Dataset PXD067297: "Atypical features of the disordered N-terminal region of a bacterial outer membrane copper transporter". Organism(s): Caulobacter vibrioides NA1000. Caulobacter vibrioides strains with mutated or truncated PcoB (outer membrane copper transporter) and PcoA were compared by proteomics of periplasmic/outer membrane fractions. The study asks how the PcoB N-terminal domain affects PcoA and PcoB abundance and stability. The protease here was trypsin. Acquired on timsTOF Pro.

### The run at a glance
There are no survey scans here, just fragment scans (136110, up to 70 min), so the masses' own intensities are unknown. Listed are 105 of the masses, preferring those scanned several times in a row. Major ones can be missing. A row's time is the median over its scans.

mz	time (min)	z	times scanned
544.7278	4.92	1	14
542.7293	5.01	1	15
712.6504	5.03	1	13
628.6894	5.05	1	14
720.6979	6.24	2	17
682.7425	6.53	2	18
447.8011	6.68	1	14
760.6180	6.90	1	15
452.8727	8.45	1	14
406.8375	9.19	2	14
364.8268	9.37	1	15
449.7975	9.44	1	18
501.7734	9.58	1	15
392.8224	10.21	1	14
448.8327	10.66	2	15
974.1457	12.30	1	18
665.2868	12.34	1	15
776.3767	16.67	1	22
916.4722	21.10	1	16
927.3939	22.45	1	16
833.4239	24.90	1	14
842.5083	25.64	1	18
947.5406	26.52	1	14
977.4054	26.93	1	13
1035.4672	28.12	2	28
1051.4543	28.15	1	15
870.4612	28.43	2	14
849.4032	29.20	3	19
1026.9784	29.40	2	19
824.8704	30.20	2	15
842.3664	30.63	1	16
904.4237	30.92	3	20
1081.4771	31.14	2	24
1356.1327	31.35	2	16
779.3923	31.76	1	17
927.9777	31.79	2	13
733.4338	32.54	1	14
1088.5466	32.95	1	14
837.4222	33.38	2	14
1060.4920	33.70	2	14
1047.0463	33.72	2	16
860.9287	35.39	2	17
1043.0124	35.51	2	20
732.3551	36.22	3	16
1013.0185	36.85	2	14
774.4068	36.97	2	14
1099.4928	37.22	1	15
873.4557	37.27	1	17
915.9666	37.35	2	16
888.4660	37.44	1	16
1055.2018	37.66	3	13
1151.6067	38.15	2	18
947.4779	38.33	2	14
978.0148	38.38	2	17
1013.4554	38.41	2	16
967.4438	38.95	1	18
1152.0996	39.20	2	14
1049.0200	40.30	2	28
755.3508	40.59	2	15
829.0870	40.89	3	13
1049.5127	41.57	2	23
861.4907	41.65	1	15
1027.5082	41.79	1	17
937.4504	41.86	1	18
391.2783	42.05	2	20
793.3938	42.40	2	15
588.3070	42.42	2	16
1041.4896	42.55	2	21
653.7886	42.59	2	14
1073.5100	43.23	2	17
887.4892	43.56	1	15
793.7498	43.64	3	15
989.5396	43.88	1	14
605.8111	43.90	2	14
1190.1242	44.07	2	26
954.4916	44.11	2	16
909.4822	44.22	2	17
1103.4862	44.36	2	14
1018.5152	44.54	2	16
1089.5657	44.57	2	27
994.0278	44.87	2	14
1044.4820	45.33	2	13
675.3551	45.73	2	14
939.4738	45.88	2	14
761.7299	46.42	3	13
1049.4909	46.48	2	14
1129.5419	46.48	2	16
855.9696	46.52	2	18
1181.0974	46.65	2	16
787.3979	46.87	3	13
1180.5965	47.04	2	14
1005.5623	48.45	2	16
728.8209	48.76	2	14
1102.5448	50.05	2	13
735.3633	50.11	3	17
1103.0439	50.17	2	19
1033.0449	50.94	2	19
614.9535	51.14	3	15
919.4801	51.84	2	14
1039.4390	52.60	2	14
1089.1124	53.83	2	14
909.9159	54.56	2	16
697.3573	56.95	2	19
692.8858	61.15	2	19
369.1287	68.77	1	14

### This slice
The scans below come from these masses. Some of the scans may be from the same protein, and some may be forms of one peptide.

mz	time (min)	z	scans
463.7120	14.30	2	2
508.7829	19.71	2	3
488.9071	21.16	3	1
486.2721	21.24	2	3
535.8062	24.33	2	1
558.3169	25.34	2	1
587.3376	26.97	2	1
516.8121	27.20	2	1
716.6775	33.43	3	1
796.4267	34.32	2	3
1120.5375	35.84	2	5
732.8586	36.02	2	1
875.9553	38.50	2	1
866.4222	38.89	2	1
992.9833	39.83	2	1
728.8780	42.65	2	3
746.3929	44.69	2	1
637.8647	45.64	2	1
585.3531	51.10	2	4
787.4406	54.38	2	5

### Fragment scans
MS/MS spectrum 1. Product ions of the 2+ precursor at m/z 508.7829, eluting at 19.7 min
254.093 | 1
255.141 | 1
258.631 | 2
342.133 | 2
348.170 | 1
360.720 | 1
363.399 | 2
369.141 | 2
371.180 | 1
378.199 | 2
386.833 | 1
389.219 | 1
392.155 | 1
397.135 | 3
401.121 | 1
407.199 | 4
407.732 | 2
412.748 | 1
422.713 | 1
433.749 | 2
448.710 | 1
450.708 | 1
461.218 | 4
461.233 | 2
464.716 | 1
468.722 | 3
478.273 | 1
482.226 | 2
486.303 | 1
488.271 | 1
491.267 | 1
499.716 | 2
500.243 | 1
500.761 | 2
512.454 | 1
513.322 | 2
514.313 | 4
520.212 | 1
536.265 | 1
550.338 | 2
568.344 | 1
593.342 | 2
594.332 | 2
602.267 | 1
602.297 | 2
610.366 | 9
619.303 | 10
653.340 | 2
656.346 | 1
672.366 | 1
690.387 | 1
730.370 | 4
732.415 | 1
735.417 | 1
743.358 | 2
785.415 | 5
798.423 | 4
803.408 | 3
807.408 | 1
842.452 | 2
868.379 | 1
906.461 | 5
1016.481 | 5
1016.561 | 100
Assigned peaks: 513.322 y5, 610.366 y6 +P, 407.199 b3 +SYR, 842.452 b8, 593.342 y6-NH3, 1016.561 parent
Hits: {"SYRPPAGLR": 0.40}

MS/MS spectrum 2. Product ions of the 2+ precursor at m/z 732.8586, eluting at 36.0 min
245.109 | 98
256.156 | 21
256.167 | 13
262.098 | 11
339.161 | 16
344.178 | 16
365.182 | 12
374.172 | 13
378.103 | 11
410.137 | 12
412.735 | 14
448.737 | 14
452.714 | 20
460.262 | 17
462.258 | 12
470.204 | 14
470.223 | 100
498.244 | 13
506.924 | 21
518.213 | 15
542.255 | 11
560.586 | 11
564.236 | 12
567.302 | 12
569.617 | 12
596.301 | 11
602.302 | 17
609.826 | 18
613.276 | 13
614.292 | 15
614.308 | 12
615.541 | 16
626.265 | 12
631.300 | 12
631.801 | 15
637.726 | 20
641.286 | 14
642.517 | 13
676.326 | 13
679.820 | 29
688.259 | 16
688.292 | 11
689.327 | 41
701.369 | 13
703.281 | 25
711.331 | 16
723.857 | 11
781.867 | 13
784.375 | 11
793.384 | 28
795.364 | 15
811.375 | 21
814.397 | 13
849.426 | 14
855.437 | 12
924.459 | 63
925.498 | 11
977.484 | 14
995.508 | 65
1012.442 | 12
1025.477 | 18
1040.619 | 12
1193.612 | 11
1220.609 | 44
Assigned peaks: 245.109 y2 +PE, 470.223 y5 +PGA, 811.375 b8, 924.459 b9 +I, 1220.609 b13, 977.484 b10-H2O, 723.857 parent-H2O++
Hits: {"GADHMISVIAPGAPE": 0.80}

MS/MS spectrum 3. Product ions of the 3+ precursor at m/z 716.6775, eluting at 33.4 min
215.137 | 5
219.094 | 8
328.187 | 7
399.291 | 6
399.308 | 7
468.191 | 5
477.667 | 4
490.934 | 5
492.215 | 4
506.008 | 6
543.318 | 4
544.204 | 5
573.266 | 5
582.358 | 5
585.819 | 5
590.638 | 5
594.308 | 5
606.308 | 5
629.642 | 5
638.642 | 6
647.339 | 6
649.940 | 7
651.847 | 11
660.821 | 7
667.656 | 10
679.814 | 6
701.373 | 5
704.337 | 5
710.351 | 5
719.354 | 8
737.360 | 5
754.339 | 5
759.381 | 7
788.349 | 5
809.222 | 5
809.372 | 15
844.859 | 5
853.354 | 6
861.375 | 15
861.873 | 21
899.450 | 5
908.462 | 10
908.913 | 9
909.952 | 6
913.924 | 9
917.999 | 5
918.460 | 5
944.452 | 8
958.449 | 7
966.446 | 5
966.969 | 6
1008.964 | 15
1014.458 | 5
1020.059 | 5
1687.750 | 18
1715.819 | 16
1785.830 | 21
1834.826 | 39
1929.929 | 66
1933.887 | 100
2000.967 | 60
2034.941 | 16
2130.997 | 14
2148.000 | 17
Assigned peaks: 219.094 y2 +AE, 492.215 y8++, 861.375 y16++, 1834.826 y17 +I, 1933.887 y18 +V, 2034.941 y19 +T, 215.137 b2 +LT, 651.847 b13++, 701.373 b14++ +V, 1929.929 b18, 2000.967 b19 +A, 908.913 y17-H2O++, 958.449 y18-H2O++, 1008.964 y19-H2O++, 328.187 int(VID), 861.873 y16++ isotope
Hits: {"LTVIDTGGHTLGHVSYYDAE": 0.60}

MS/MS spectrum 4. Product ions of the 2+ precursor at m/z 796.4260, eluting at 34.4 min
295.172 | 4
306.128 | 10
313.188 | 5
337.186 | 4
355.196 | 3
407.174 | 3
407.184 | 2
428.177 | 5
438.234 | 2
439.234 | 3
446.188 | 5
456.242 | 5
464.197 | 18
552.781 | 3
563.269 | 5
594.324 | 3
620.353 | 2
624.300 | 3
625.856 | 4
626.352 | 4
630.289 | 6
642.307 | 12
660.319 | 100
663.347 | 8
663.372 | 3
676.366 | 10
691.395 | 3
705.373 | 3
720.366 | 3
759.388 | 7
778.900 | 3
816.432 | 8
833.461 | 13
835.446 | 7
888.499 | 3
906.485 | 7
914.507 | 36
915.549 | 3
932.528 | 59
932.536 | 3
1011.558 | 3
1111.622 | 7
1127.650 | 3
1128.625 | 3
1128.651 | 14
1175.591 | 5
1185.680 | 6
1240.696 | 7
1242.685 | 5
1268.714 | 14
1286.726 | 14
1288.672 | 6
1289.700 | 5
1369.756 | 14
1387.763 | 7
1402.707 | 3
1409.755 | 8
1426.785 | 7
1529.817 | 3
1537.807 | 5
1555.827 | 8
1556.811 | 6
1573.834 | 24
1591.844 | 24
Assigned peaks: 306.128 y3 +TGE, 407.174 y4 +T, 464.197 y5 +G, 563.269 y6 +V, 660.319 y7 +P, 759.388 y8 +V, 313.188 b3 +QIA, 663.347 b7, 833.461 b9 +GL, 932.528 b10 +V, 1128.651 b12 +PV, 1185.680 b13 +G, 1286.726 b14 +T, 1387.763 b15 +T, 446.188 y5-H2O, 642.307 y7-H2O, 295.172 b3-H2O, 816.432 b9-NH3, 914.507 b10-H2O, 1011.558 b11-H2O, 1111.622 b12-NH3, 1268.714 b14-H2O, 1369.756 b15-H2O, 1426.785 b16-H2O, 1591.844 parent, 355.196 int(PVGT), 456.242 int(PVGTT)
Hits: {"QIAGGVHGLVPVGTTGE": 0.99}

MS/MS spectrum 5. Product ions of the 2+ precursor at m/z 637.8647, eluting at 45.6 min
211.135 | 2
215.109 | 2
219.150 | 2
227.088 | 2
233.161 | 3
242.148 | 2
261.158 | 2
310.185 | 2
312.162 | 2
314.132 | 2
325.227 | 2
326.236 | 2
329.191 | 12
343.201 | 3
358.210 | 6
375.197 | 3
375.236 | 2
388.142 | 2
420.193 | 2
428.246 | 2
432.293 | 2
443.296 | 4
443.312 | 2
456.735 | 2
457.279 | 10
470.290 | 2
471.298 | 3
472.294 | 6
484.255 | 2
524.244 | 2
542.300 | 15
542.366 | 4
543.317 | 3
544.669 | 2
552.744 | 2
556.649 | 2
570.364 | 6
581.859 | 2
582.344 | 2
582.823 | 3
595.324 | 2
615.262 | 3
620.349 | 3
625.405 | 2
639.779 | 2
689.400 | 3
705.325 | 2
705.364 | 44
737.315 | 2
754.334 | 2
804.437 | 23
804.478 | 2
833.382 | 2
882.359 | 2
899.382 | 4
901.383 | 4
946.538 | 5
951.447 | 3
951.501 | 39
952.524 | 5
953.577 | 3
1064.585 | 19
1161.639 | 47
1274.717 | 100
Assigned peaks: 329.191 y3 +PGR, 542.300 y5 +NV, 705.364 y6 +Y, 804.437 y7 +V, 951.501 y8 +F, 1064.585 y9 +I, 1161.639 y10 +P, 471.298 b4, 570.364 b5 +V, 946.538 b8 +YNV, 312.162 y3-NH3, 542.366 a5, 1274.717 parent, 261.158 int(IF), 358.210 int(PIF), 457.279 int(PIFV)
Hits: {"LPIFVYNVPGR": 0.99}

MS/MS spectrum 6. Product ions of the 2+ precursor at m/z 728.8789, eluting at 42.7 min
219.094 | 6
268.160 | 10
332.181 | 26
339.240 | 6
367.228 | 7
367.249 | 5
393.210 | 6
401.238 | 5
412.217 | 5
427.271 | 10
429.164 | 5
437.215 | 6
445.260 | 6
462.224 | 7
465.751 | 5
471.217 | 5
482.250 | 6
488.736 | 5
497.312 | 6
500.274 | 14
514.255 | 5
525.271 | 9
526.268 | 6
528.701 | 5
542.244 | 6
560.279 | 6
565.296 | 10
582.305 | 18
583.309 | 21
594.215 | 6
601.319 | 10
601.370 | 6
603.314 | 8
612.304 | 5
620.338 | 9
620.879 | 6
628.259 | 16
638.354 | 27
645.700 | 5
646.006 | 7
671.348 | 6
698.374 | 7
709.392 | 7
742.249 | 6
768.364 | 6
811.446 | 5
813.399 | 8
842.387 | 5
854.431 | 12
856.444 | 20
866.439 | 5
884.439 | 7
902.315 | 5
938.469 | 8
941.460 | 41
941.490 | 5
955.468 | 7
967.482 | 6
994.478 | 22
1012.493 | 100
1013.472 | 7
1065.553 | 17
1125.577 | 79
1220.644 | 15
Assigned peaks: 219.094 y2 +AE, 332.181 y3 +L, 445.260 y4 +I, 856.444 y9, 500.274 b5, 601.319 b6 +T, 698.374 b7 +P, 813.399 b8 +D, 884.439 b9 +A, 941.460 b10 +G, 1012.493 b11 +A, 1125.577 b12 +I, 367.228 b4-H2O, 583.309 b6-H2O, 866.439 b9-H2O, 994.478 b11-H2O, 1220.644 b13-H2O, 429.164 int(DTPD)
Hits: {"VATIDTPDAGAILAE": 0.99}

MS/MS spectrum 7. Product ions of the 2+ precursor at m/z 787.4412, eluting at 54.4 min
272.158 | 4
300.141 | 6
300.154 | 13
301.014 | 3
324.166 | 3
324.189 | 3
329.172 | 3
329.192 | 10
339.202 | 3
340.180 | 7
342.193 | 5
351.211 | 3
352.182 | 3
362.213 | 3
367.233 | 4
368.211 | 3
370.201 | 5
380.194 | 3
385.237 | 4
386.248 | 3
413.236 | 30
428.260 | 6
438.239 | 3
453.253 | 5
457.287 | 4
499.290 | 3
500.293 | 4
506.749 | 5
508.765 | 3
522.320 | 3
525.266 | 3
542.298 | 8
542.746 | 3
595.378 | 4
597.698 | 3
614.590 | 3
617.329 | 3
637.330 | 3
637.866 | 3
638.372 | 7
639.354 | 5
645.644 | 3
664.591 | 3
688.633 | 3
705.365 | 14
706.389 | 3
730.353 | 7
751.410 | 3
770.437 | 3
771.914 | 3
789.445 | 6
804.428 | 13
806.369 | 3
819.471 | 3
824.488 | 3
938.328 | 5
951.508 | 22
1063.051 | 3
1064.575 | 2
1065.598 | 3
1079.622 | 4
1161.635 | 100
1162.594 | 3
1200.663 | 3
Relative to scan 5, the neutral mass is about 299.15 Da heavier. Shared peaks include scan 5's y3, y5, y6, y7, y8, y9 and y10. Shifted by that mass: that scan's b4 to 770.437 (b7 here).
Assigned peaks: 329.192 y3 +PGR, 428.260 y4 +V, 542.298 y5 +N, 705.365 y6 +Y, 804.428 y7 +V, 951.508 y8 +F, 1064.575 y9 +I, 1161.635 y10 +P, 637.866 y11++ +L, 300.154 b3 +AVE, 413.236 b4 +L, 770.437 b7 +PIF, 525.266 y5-NH3, 272.158 a3
Hits: {"AVELPIFVYNVPGR": 0.99}

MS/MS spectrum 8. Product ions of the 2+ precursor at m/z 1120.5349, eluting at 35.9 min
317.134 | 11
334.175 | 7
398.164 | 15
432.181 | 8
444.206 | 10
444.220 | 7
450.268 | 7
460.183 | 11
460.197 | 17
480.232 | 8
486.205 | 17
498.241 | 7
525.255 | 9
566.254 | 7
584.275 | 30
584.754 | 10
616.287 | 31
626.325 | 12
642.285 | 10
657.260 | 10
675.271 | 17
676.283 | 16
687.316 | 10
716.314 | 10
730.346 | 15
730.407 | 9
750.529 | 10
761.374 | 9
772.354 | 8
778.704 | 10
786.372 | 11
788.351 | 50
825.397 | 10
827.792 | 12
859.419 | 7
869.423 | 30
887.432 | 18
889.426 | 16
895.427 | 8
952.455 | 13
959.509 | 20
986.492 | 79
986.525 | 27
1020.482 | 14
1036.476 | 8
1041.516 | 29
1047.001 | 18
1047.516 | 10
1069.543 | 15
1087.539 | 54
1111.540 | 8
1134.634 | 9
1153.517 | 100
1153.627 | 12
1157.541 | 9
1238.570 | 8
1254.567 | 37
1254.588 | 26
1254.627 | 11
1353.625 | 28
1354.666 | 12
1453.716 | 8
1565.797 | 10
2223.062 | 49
Assigned peaks: 460.197 y4, 730.346 y6 +NR, 1153.517 y9 +PYY, 1254.567 y10 +T, 1353.625 y11 +V, 1565.797 y13 +LV, 1020.482 y18++, 444.206 b5, 675.271 b7 +AC[+57.0215], 788.351 b8 +L, 887.432 b9 +V, 986.492 b10 +V, 1087.539 b11 +T, 1047.001 b19++, 657.260 b7-H2O, 869.423 b9-H2O, 1069.543 b11-H2O, 1111.540 parent-H2O++, 460.183 int(DAC[+57.0215]L)
Hits: {"TVGADAC[+57.0215]LVVTPYYNRPSQE": 0.99}

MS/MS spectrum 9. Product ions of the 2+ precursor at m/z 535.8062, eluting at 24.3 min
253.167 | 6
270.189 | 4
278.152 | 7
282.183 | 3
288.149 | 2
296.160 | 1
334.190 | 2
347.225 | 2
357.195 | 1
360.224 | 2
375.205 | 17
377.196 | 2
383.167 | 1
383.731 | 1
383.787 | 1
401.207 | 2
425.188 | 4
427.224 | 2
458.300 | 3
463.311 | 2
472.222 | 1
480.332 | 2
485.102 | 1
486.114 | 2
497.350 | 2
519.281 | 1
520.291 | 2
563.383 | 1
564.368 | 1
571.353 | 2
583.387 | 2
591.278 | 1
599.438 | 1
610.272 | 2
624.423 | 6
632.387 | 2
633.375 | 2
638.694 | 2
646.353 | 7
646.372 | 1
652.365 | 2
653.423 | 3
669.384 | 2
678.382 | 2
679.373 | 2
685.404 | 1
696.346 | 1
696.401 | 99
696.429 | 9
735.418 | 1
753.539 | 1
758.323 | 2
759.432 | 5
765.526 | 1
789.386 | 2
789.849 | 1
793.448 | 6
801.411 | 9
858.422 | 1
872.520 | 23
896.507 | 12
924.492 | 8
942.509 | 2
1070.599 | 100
Assigned peaks: 278.152 y2 +MK, 375.205 y3 +P, 591.278 y5 +TD, 801.411 y7 +PL, 401.207 y7++, 270.189 b2 +LR, 480.332 b4 +PL, 696.401 b6 +TD, 793.448 b7 +P, 924.492 b8 +M, 357.195 y3-H2O, 472.222 y4-H2O, 253.167 b2-NH3, 282.183 b5-H2O++, 678.382 b6-H2O, 679.373 b6-NH3, 1070.599 parent
Hits: {"LRPLTDPMK": 0.99}

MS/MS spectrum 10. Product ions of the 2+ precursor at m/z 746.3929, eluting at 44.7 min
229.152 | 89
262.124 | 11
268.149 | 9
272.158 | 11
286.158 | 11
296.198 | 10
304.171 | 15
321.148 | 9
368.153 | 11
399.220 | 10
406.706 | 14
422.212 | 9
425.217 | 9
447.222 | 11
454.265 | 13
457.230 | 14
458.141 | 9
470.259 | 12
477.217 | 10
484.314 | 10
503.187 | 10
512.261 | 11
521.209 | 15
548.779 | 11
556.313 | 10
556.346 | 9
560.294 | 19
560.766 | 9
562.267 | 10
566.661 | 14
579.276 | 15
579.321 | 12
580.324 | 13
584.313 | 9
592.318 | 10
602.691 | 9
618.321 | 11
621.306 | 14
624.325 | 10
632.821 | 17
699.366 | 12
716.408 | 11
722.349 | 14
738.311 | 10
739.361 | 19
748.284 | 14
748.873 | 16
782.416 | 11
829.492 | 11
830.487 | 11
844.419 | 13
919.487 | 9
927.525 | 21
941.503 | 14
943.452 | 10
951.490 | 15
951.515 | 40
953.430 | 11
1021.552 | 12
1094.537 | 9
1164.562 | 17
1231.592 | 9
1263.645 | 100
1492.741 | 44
Assigned peaks: nothing assigned
Hits: no peptide assigned

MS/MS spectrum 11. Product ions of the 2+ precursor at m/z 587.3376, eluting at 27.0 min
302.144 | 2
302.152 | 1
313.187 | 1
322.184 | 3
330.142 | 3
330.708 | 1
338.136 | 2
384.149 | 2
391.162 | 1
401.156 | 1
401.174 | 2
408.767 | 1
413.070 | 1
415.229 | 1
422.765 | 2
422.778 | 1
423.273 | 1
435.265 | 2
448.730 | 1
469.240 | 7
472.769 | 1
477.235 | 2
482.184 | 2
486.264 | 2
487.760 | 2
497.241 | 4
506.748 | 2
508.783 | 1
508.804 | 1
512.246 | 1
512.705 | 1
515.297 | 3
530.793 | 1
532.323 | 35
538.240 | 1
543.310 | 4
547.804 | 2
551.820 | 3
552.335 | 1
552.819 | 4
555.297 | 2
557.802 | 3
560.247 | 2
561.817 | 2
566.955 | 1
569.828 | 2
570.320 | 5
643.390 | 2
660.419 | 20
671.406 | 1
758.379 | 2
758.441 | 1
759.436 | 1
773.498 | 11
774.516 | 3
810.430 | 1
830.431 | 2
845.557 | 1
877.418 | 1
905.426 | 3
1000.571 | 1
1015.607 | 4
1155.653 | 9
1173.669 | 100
Assigned peaks: 322.184 y2 +FR, 435.265 y3 +I, 532.323 y4 +P, 660.419 y5 +K, 330.708 y5++, 773.498 y6 +L, 422.778 y7++ +A, 1015.607 y9 +GN, 551.820 y10++ +S, 330.142 b4, 401.174 b5 +A, 515.297 y4-NH3, 643.390 y5-NH3, 543.310 y10-NH3++, 384.149 b5-NH3, 497.241 b6-NH3, 302.144 a4, 1173.669 parent
Hits: {"ASGNALKPIFR": 0.99}

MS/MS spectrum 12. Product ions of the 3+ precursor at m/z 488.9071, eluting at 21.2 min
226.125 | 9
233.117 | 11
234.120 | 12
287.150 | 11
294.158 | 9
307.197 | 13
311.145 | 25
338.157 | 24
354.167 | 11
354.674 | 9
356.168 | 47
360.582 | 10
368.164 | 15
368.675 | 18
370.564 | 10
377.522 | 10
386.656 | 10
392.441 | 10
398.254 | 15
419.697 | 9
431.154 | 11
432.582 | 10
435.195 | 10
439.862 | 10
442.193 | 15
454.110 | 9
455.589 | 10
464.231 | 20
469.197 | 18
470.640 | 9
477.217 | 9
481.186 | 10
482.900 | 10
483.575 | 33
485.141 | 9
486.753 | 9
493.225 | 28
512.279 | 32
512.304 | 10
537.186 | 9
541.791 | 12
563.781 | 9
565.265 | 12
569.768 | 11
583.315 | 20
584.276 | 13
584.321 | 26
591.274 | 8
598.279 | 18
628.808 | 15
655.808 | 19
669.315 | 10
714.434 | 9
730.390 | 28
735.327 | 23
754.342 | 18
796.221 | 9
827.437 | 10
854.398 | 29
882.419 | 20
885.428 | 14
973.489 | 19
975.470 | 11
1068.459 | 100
Assigned peaks: 512.279 y4, 583.315 y5 +A, 730.390 y6 +F, 628.808 y11++, 356.168 b3 +HAF, 493.225 b4 +H, 311.145 b6++ +AG, 735.327 b7 +N, 368.164 b7++, 477.217 b9++ +FA, 1068.459 b10 +D, 591.274 b11++ +L, 655.808 y12-NH3++, 338.157 b3-H2O, 482.900 parent-H2O+++
Hits: {"HAFHAGNFADLHK": 0.99}

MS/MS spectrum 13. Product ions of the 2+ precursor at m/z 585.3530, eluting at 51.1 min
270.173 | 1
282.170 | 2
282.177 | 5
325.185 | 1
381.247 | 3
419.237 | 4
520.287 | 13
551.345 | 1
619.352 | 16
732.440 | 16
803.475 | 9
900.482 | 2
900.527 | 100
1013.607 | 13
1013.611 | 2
Assigned peaks: 419.237 y3 +PFR, 520.287 y4 +T, 619.352 y5 +V, 732.440 y6 +L, 803.475 y7 +A, 900.527 y8 +P, 1013.611 y9 +I, 381.247 int(VIPA)
Hits: {"GVIPALVTPFR": 0.99}

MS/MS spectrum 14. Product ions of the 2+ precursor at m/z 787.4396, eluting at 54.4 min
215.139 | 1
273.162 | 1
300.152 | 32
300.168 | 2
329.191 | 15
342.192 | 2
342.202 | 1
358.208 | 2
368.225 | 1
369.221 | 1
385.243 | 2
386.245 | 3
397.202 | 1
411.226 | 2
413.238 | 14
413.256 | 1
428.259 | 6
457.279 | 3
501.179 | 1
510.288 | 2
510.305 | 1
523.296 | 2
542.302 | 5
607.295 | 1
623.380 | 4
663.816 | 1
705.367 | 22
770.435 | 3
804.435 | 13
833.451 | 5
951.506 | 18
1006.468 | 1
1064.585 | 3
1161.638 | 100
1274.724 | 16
Same precursor as scan 7 and at about the same time. The peaks in common include scan 7's y3, y4, y5, y6, y7, y8, y9 and y10.
Assigned peaks: 329.191 y3 +PGR, 428.259 y4 +V, 542.302 y5 +N, 705.367 y6 +Y, 804.435 y7 +V, 951.506 y8 +F, 1064.585 y9 +I, 1161.638 y10 +P, 1274.724 y11 +L, 300.152 b3 +AVE, 413.238 b4 +L, 510.288 b5 +P, 623.380 b6 +I, 770.435 b7 +F, 385.243 a4, 342.202 int(VEL), 457.279 int(PIFV)
Hits: {"AVELPIFVYNVPGR": 0.99}

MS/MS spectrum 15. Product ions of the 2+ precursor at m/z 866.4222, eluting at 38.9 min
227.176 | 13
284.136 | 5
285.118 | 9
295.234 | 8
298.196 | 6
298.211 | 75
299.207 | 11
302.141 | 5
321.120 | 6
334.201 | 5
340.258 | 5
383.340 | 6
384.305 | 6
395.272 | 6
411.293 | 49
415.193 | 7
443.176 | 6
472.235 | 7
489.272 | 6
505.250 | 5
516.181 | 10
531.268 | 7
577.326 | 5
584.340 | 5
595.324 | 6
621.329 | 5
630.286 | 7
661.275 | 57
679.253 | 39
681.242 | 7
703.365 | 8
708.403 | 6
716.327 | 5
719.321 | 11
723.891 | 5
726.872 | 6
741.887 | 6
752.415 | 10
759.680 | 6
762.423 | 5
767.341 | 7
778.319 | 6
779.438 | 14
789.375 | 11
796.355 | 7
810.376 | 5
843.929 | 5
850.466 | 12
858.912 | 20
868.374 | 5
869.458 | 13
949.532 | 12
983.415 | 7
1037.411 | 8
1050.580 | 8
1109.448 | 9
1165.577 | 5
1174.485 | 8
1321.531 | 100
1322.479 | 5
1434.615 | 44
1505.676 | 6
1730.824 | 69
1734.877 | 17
Assigned peaks: 285.118 y2 +HE, 516.181 y4 +C[+57.0215]A, 679.253 y5 +Y, 778.319 y6 +V, 1109.448 y9 +ETT, 1321.531 y11 +PD, 661.275 y11++, 1434.615 y12 +L, 1505.676 y13 +A, 227.176 b2 +LI, 298.211 b3 +A, 411.293 b4 +L, 752.415 b7 +PDE, 443.176 int(PDET)
Hits: {"LIALPDETTVYC[+57.0215]AHE": 0.90}

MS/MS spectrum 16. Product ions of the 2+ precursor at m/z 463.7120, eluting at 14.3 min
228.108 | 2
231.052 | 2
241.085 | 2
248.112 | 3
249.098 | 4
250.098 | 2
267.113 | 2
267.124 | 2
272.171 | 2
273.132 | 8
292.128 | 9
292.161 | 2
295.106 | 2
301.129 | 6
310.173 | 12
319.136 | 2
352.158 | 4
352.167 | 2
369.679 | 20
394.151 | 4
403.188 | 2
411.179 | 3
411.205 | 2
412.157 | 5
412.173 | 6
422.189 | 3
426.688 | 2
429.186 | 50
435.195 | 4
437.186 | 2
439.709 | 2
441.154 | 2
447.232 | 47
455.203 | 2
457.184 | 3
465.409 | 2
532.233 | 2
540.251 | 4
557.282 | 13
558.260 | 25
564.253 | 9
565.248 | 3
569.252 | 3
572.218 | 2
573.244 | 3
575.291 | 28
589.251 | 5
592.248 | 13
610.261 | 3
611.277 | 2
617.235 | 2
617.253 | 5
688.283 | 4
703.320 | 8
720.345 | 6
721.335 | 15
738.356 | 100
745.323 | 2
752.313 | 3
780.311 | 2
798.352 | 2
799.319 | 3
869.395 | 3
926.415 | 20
Assigned peaks: 310.173 y2 +YK, 447.232 y3 +H, 575.291 y4 +Q, 738.356 y5 +Y, 369.679 y5++, 869.395 y6 +M, 435.195 y6++, 617.253 b5, 780.311 b6 +Y, 557.282 y4-H2O, 558.260 y4-NH3, 721.335 y5-NH3, 426.688 y6-NH3++, 589.251 a5, 752.313 a6, 455.203 parent-NH3++, 926.415 parent, 273.132 int(HY-CO), 292.128 int(YQ), 301.129 int(HY), 429.186 int(YQH), 592.248 int(YQHY)
Hits: {"GMYQHYK": 0.99}

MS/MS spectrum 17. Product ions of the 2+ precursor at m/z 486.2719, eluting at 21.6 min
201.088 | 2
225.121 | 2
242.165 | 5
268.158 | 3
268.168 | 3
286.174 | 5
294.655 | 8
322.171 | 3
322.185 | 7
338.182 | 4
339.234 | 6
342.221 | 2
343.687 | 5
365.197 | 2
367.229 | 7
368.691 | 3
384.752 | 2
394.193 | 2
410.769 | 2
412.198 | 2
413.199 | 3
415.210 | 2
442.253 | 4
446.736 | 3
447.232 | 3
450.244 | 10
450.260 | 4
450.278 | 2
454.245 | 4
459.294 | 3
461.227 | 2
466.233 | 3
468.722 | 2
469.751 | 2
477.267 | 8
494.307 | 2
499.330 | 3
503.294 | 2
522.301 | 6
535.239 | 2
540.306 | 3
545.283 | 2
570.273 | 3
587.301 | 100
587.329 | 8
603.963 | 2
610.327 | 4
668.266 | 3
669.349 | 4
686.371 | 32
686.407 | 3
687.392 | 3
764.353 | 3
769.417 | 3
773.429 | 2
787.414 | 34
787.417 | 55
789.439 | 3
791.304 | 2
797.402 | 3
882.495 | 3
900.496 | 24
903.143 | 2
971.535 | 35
Assigned peaks: 322.185 y2 +FR, 450.244 y3 +Q, 587.301 y4 +H, 686.371 y5 +V, 343.687 y5++, 787.417 y6 +T, 900.496 y7 +L, 286.174 b3 +ALT, 522.301 b5 +VH, 570.273 y4-NH3, 669.349 y5-NH3, 769.417 y6-H2O, 882.495 y7-H2O, 268.168 b3-H2O, 367.229 b4-H2O, 494.307 a5, 477.267 parent-H2O++, 971.535 parent, 338.182 int(TVH)
Hits: {"ALTVHQFR": 0.99}

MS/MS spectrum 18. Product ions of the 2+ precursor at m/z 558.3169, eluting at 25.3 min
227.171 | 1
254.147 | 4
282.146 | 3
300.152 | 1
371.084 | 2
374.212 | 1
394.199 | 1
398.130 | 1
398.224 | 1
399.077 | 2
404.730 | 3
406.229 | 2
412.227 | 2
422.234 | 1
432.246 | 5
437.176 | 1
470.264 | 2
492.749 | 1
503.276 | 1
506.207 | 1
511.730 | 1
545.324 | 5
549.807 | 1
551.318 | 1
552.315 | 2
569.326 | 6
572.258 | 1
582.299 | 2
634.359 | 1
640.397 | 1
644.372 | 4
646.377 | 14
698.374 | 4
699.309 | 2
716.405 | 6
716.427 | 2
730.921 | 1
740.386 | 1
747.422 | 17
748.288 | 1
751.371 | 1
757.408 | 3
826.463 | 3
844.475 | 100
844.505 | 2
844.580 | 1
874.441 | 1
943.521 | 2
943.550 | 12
Assigned peaks: 432.246 y4, 545.324 y5 +I, 646.377 y6 +T, 747.422 y7 +T, 374.212 y7++, 844.475 y8 +P, 943.550 y9 +V, 470.264 b5, 826.463 y8-H2O, 254.147 b3-H2O, 549.807 parent-NH3++, 569.326 int(PTTIGV)
Hits: {"ATVPTTIGVEK": 0.99}

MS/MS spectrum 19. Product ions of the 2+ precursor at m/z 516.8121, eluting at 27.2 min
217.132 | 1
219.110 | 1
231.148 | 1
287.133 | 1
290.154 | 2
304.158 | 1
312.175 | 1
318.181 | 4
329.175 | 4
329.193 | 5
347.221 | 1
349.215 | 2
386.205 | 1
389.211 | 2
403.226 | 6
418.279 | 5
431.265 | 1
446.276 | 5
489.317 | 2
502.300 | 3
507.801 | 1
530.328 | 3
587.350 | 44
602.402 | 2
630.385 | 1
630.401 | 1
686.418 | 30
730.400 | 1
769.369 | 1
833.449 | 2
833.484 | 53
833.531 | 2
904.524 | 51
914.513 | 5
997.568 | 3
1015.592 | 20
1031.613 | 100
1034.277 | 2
Assigned peaks: 304.158 y2 +ER, 403.226 y3 +V, 587.350 y5 +AL, 686.418 y6 +V, 833.484 y7 +F, 904.524 y8 +A, 446.276 b4, 630.401 b6 +AL, 287.133 y2-NH3, 386.205 y3-NH3, 329.193 b3-H2O, 418.279 a4, 602.402 a6, 507.801 parent-H2O++, 318.181 int(AFV), 431.265 int(FVAL)
Hits: {"KAFVALVER": 0.99}

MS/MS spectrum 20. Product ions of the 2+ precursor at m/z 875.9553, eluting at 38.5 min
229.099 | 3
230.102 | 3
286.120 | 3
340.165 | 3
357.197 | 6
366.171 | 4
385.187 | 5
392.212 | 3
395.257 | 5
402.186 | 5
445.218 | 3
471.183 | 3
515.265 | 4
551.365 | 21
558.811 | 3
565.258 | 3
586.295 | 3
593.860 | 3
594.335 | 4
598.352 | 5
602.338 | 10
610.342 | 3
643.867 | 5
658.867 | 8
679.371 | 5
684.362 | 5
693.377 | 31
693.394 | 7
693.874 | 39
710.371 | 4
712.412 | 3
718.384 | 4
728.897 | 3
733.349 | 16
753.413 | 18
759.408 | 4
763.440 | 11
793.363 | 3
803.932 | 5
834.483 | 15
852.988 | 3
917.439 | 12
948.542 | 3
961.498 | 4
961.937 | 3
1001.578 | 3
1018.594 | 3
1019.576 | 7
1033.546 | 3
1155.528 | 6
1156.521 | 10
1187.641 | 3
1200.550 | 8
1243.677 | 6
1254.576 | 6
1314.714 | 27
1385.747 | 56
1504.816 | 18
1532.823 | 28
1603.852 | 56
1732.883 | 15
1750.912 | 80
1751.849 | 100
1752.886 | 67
Assigned peaks: 565.258 y5, 733.349 y7 +PA, 917.439 y9 +PS, 1200.550 y12 +PDA, 551.365 b5, 763.440 b7 +PD, 834.483 b8 +A, 1314.714 b13, 1385.747 b14 +A, 693.377 b14++, 1532.823 b15 +F, 1603.852 b16 +A, 1504.816 a15, 1750.912 parent, 586.295 int(PAQAFA), 693.874 b14++ isotope
Hits: {"APLLRPDAPSPAQAFAE": 0.99}

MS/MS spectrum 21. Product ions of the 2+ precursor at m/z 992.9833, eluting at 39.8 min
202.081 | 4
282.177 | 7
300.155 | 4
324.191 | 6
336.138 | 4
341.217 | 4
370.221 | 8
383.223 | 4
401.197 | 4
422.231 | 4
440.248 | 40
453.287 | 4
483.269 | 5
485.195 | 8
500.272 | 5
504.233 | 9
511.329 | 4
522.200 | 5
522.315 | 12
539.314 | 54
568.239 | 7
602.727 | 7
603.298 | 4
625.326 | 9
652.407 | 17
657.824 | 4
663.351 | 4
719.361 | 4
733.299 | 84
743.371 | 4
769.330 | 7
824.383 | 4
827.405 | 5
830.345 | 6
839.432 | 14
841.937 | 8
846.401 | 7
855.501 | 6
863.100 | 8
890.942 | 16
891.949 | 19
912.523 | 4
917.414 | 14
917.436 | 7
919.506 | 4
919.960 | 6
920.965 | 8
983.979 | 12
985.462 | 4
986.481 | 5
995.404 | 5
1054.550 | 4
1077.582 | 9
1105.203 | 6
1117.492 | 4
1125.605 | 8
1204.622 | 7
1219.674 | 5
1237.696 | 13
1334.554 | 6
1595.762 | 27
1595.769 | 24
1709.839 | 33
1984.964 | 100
Assigned peaks: 504.233 y5, 1117.492 y12, 440.248 b5, 539.314 b6 +V, 652.407 b7 +I, 1204.622 b13, 1709.839 b18, 890.942 b19++ +A, 891.949 y19-H2O++, 422.231 b5-H2O, 846.401 b18-H2O++, 983.979 parent-H2O++, 300.155 int(DLA)
Hits: {"SPALAVIDTHAGAGGYDLAGE": 0.60}

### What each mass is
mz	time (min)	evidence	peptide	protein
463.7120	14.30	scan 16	GMYQHYK	dapA
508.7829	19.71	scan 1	SYRPPAGLR (only a guess)	Tetratricopeptide repeat family protein (A0A0H3C7F9), if the peptide is right
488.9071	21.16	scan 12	HAFHAGNFADLHK	rlmJ
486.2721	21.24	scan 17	ALTVHQFR	gloB
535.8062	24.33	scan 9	LRPLTDPMK	rlmJ
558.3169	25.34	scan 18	ATVPTTIGVEK	gloB
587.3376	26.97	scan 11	ASGNALKPIFR	Tetratricopeptide repeat family protein (A0A0H3C7F9)
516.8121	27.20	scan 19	KAFVALVER	dapA
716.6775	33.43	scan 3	LTVIDTGGHTLGHVSYYDAE (uncertain)	gloB, if the peptide is right
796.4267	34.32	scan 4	QIAGGVHGLVPVGTTGE	dapA
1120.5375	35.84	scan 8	TVGADAC[+57.0215]LVVTPYYNRPSQE	dapA
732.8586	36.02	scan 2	GADHMISVIAPGAPE (uncertain)	Tetratricopeptide repeat family protein (A0A0H3C7F9), if the peptide is right
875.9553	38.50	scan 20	APLLRPDAPSPAQAFAE	gloB
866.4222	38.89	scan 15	LIALPDETTVYC[+57.0215]AHE	gloB
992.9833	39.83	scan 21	SPALAVIDTHAGAGGYDLAGE (uncertain)	rlmJ, if the peptide is right
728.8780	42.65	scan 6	VATIDTPDAGAILAE	gloB
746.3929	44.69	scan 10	no label	-
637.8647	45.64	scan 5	LPIFVYNVPGR	dapA
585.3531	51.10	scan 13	GVIPALVTPFR	dapA
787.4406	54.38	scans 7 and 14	AVELPIFVYNVPGR	dapA

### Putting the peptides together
- Scans 4, 5, 7, 8, 13, 14, 16 and 19: 7 peptides of 4-hydroxy-tetrahydrodipicolinate synthase (dapA, Q9A900). These scans cover residues 8-18, 25-50, 97-123 and 128-141 of its 294 residues.
- Scans 6, 15, 17, 18 and 20: 5 peptides of Hydroxyacylglutathione hydrolase (gloB, A0A0H3C4Z8). These scans cover residues 2-9, 27-41, 157-171, 205-215 and 223-239 of its 249 residues. Scan 3 may belong here too.
- Scans 9 and 12: 2 peptides of Ribosomal RNA large subunit methyltransferase J (rlmJ, A0A0H3C6L3). These scans cover residues 5-17 and 223-231 of its 273 residues. Scan 21 may belong here too.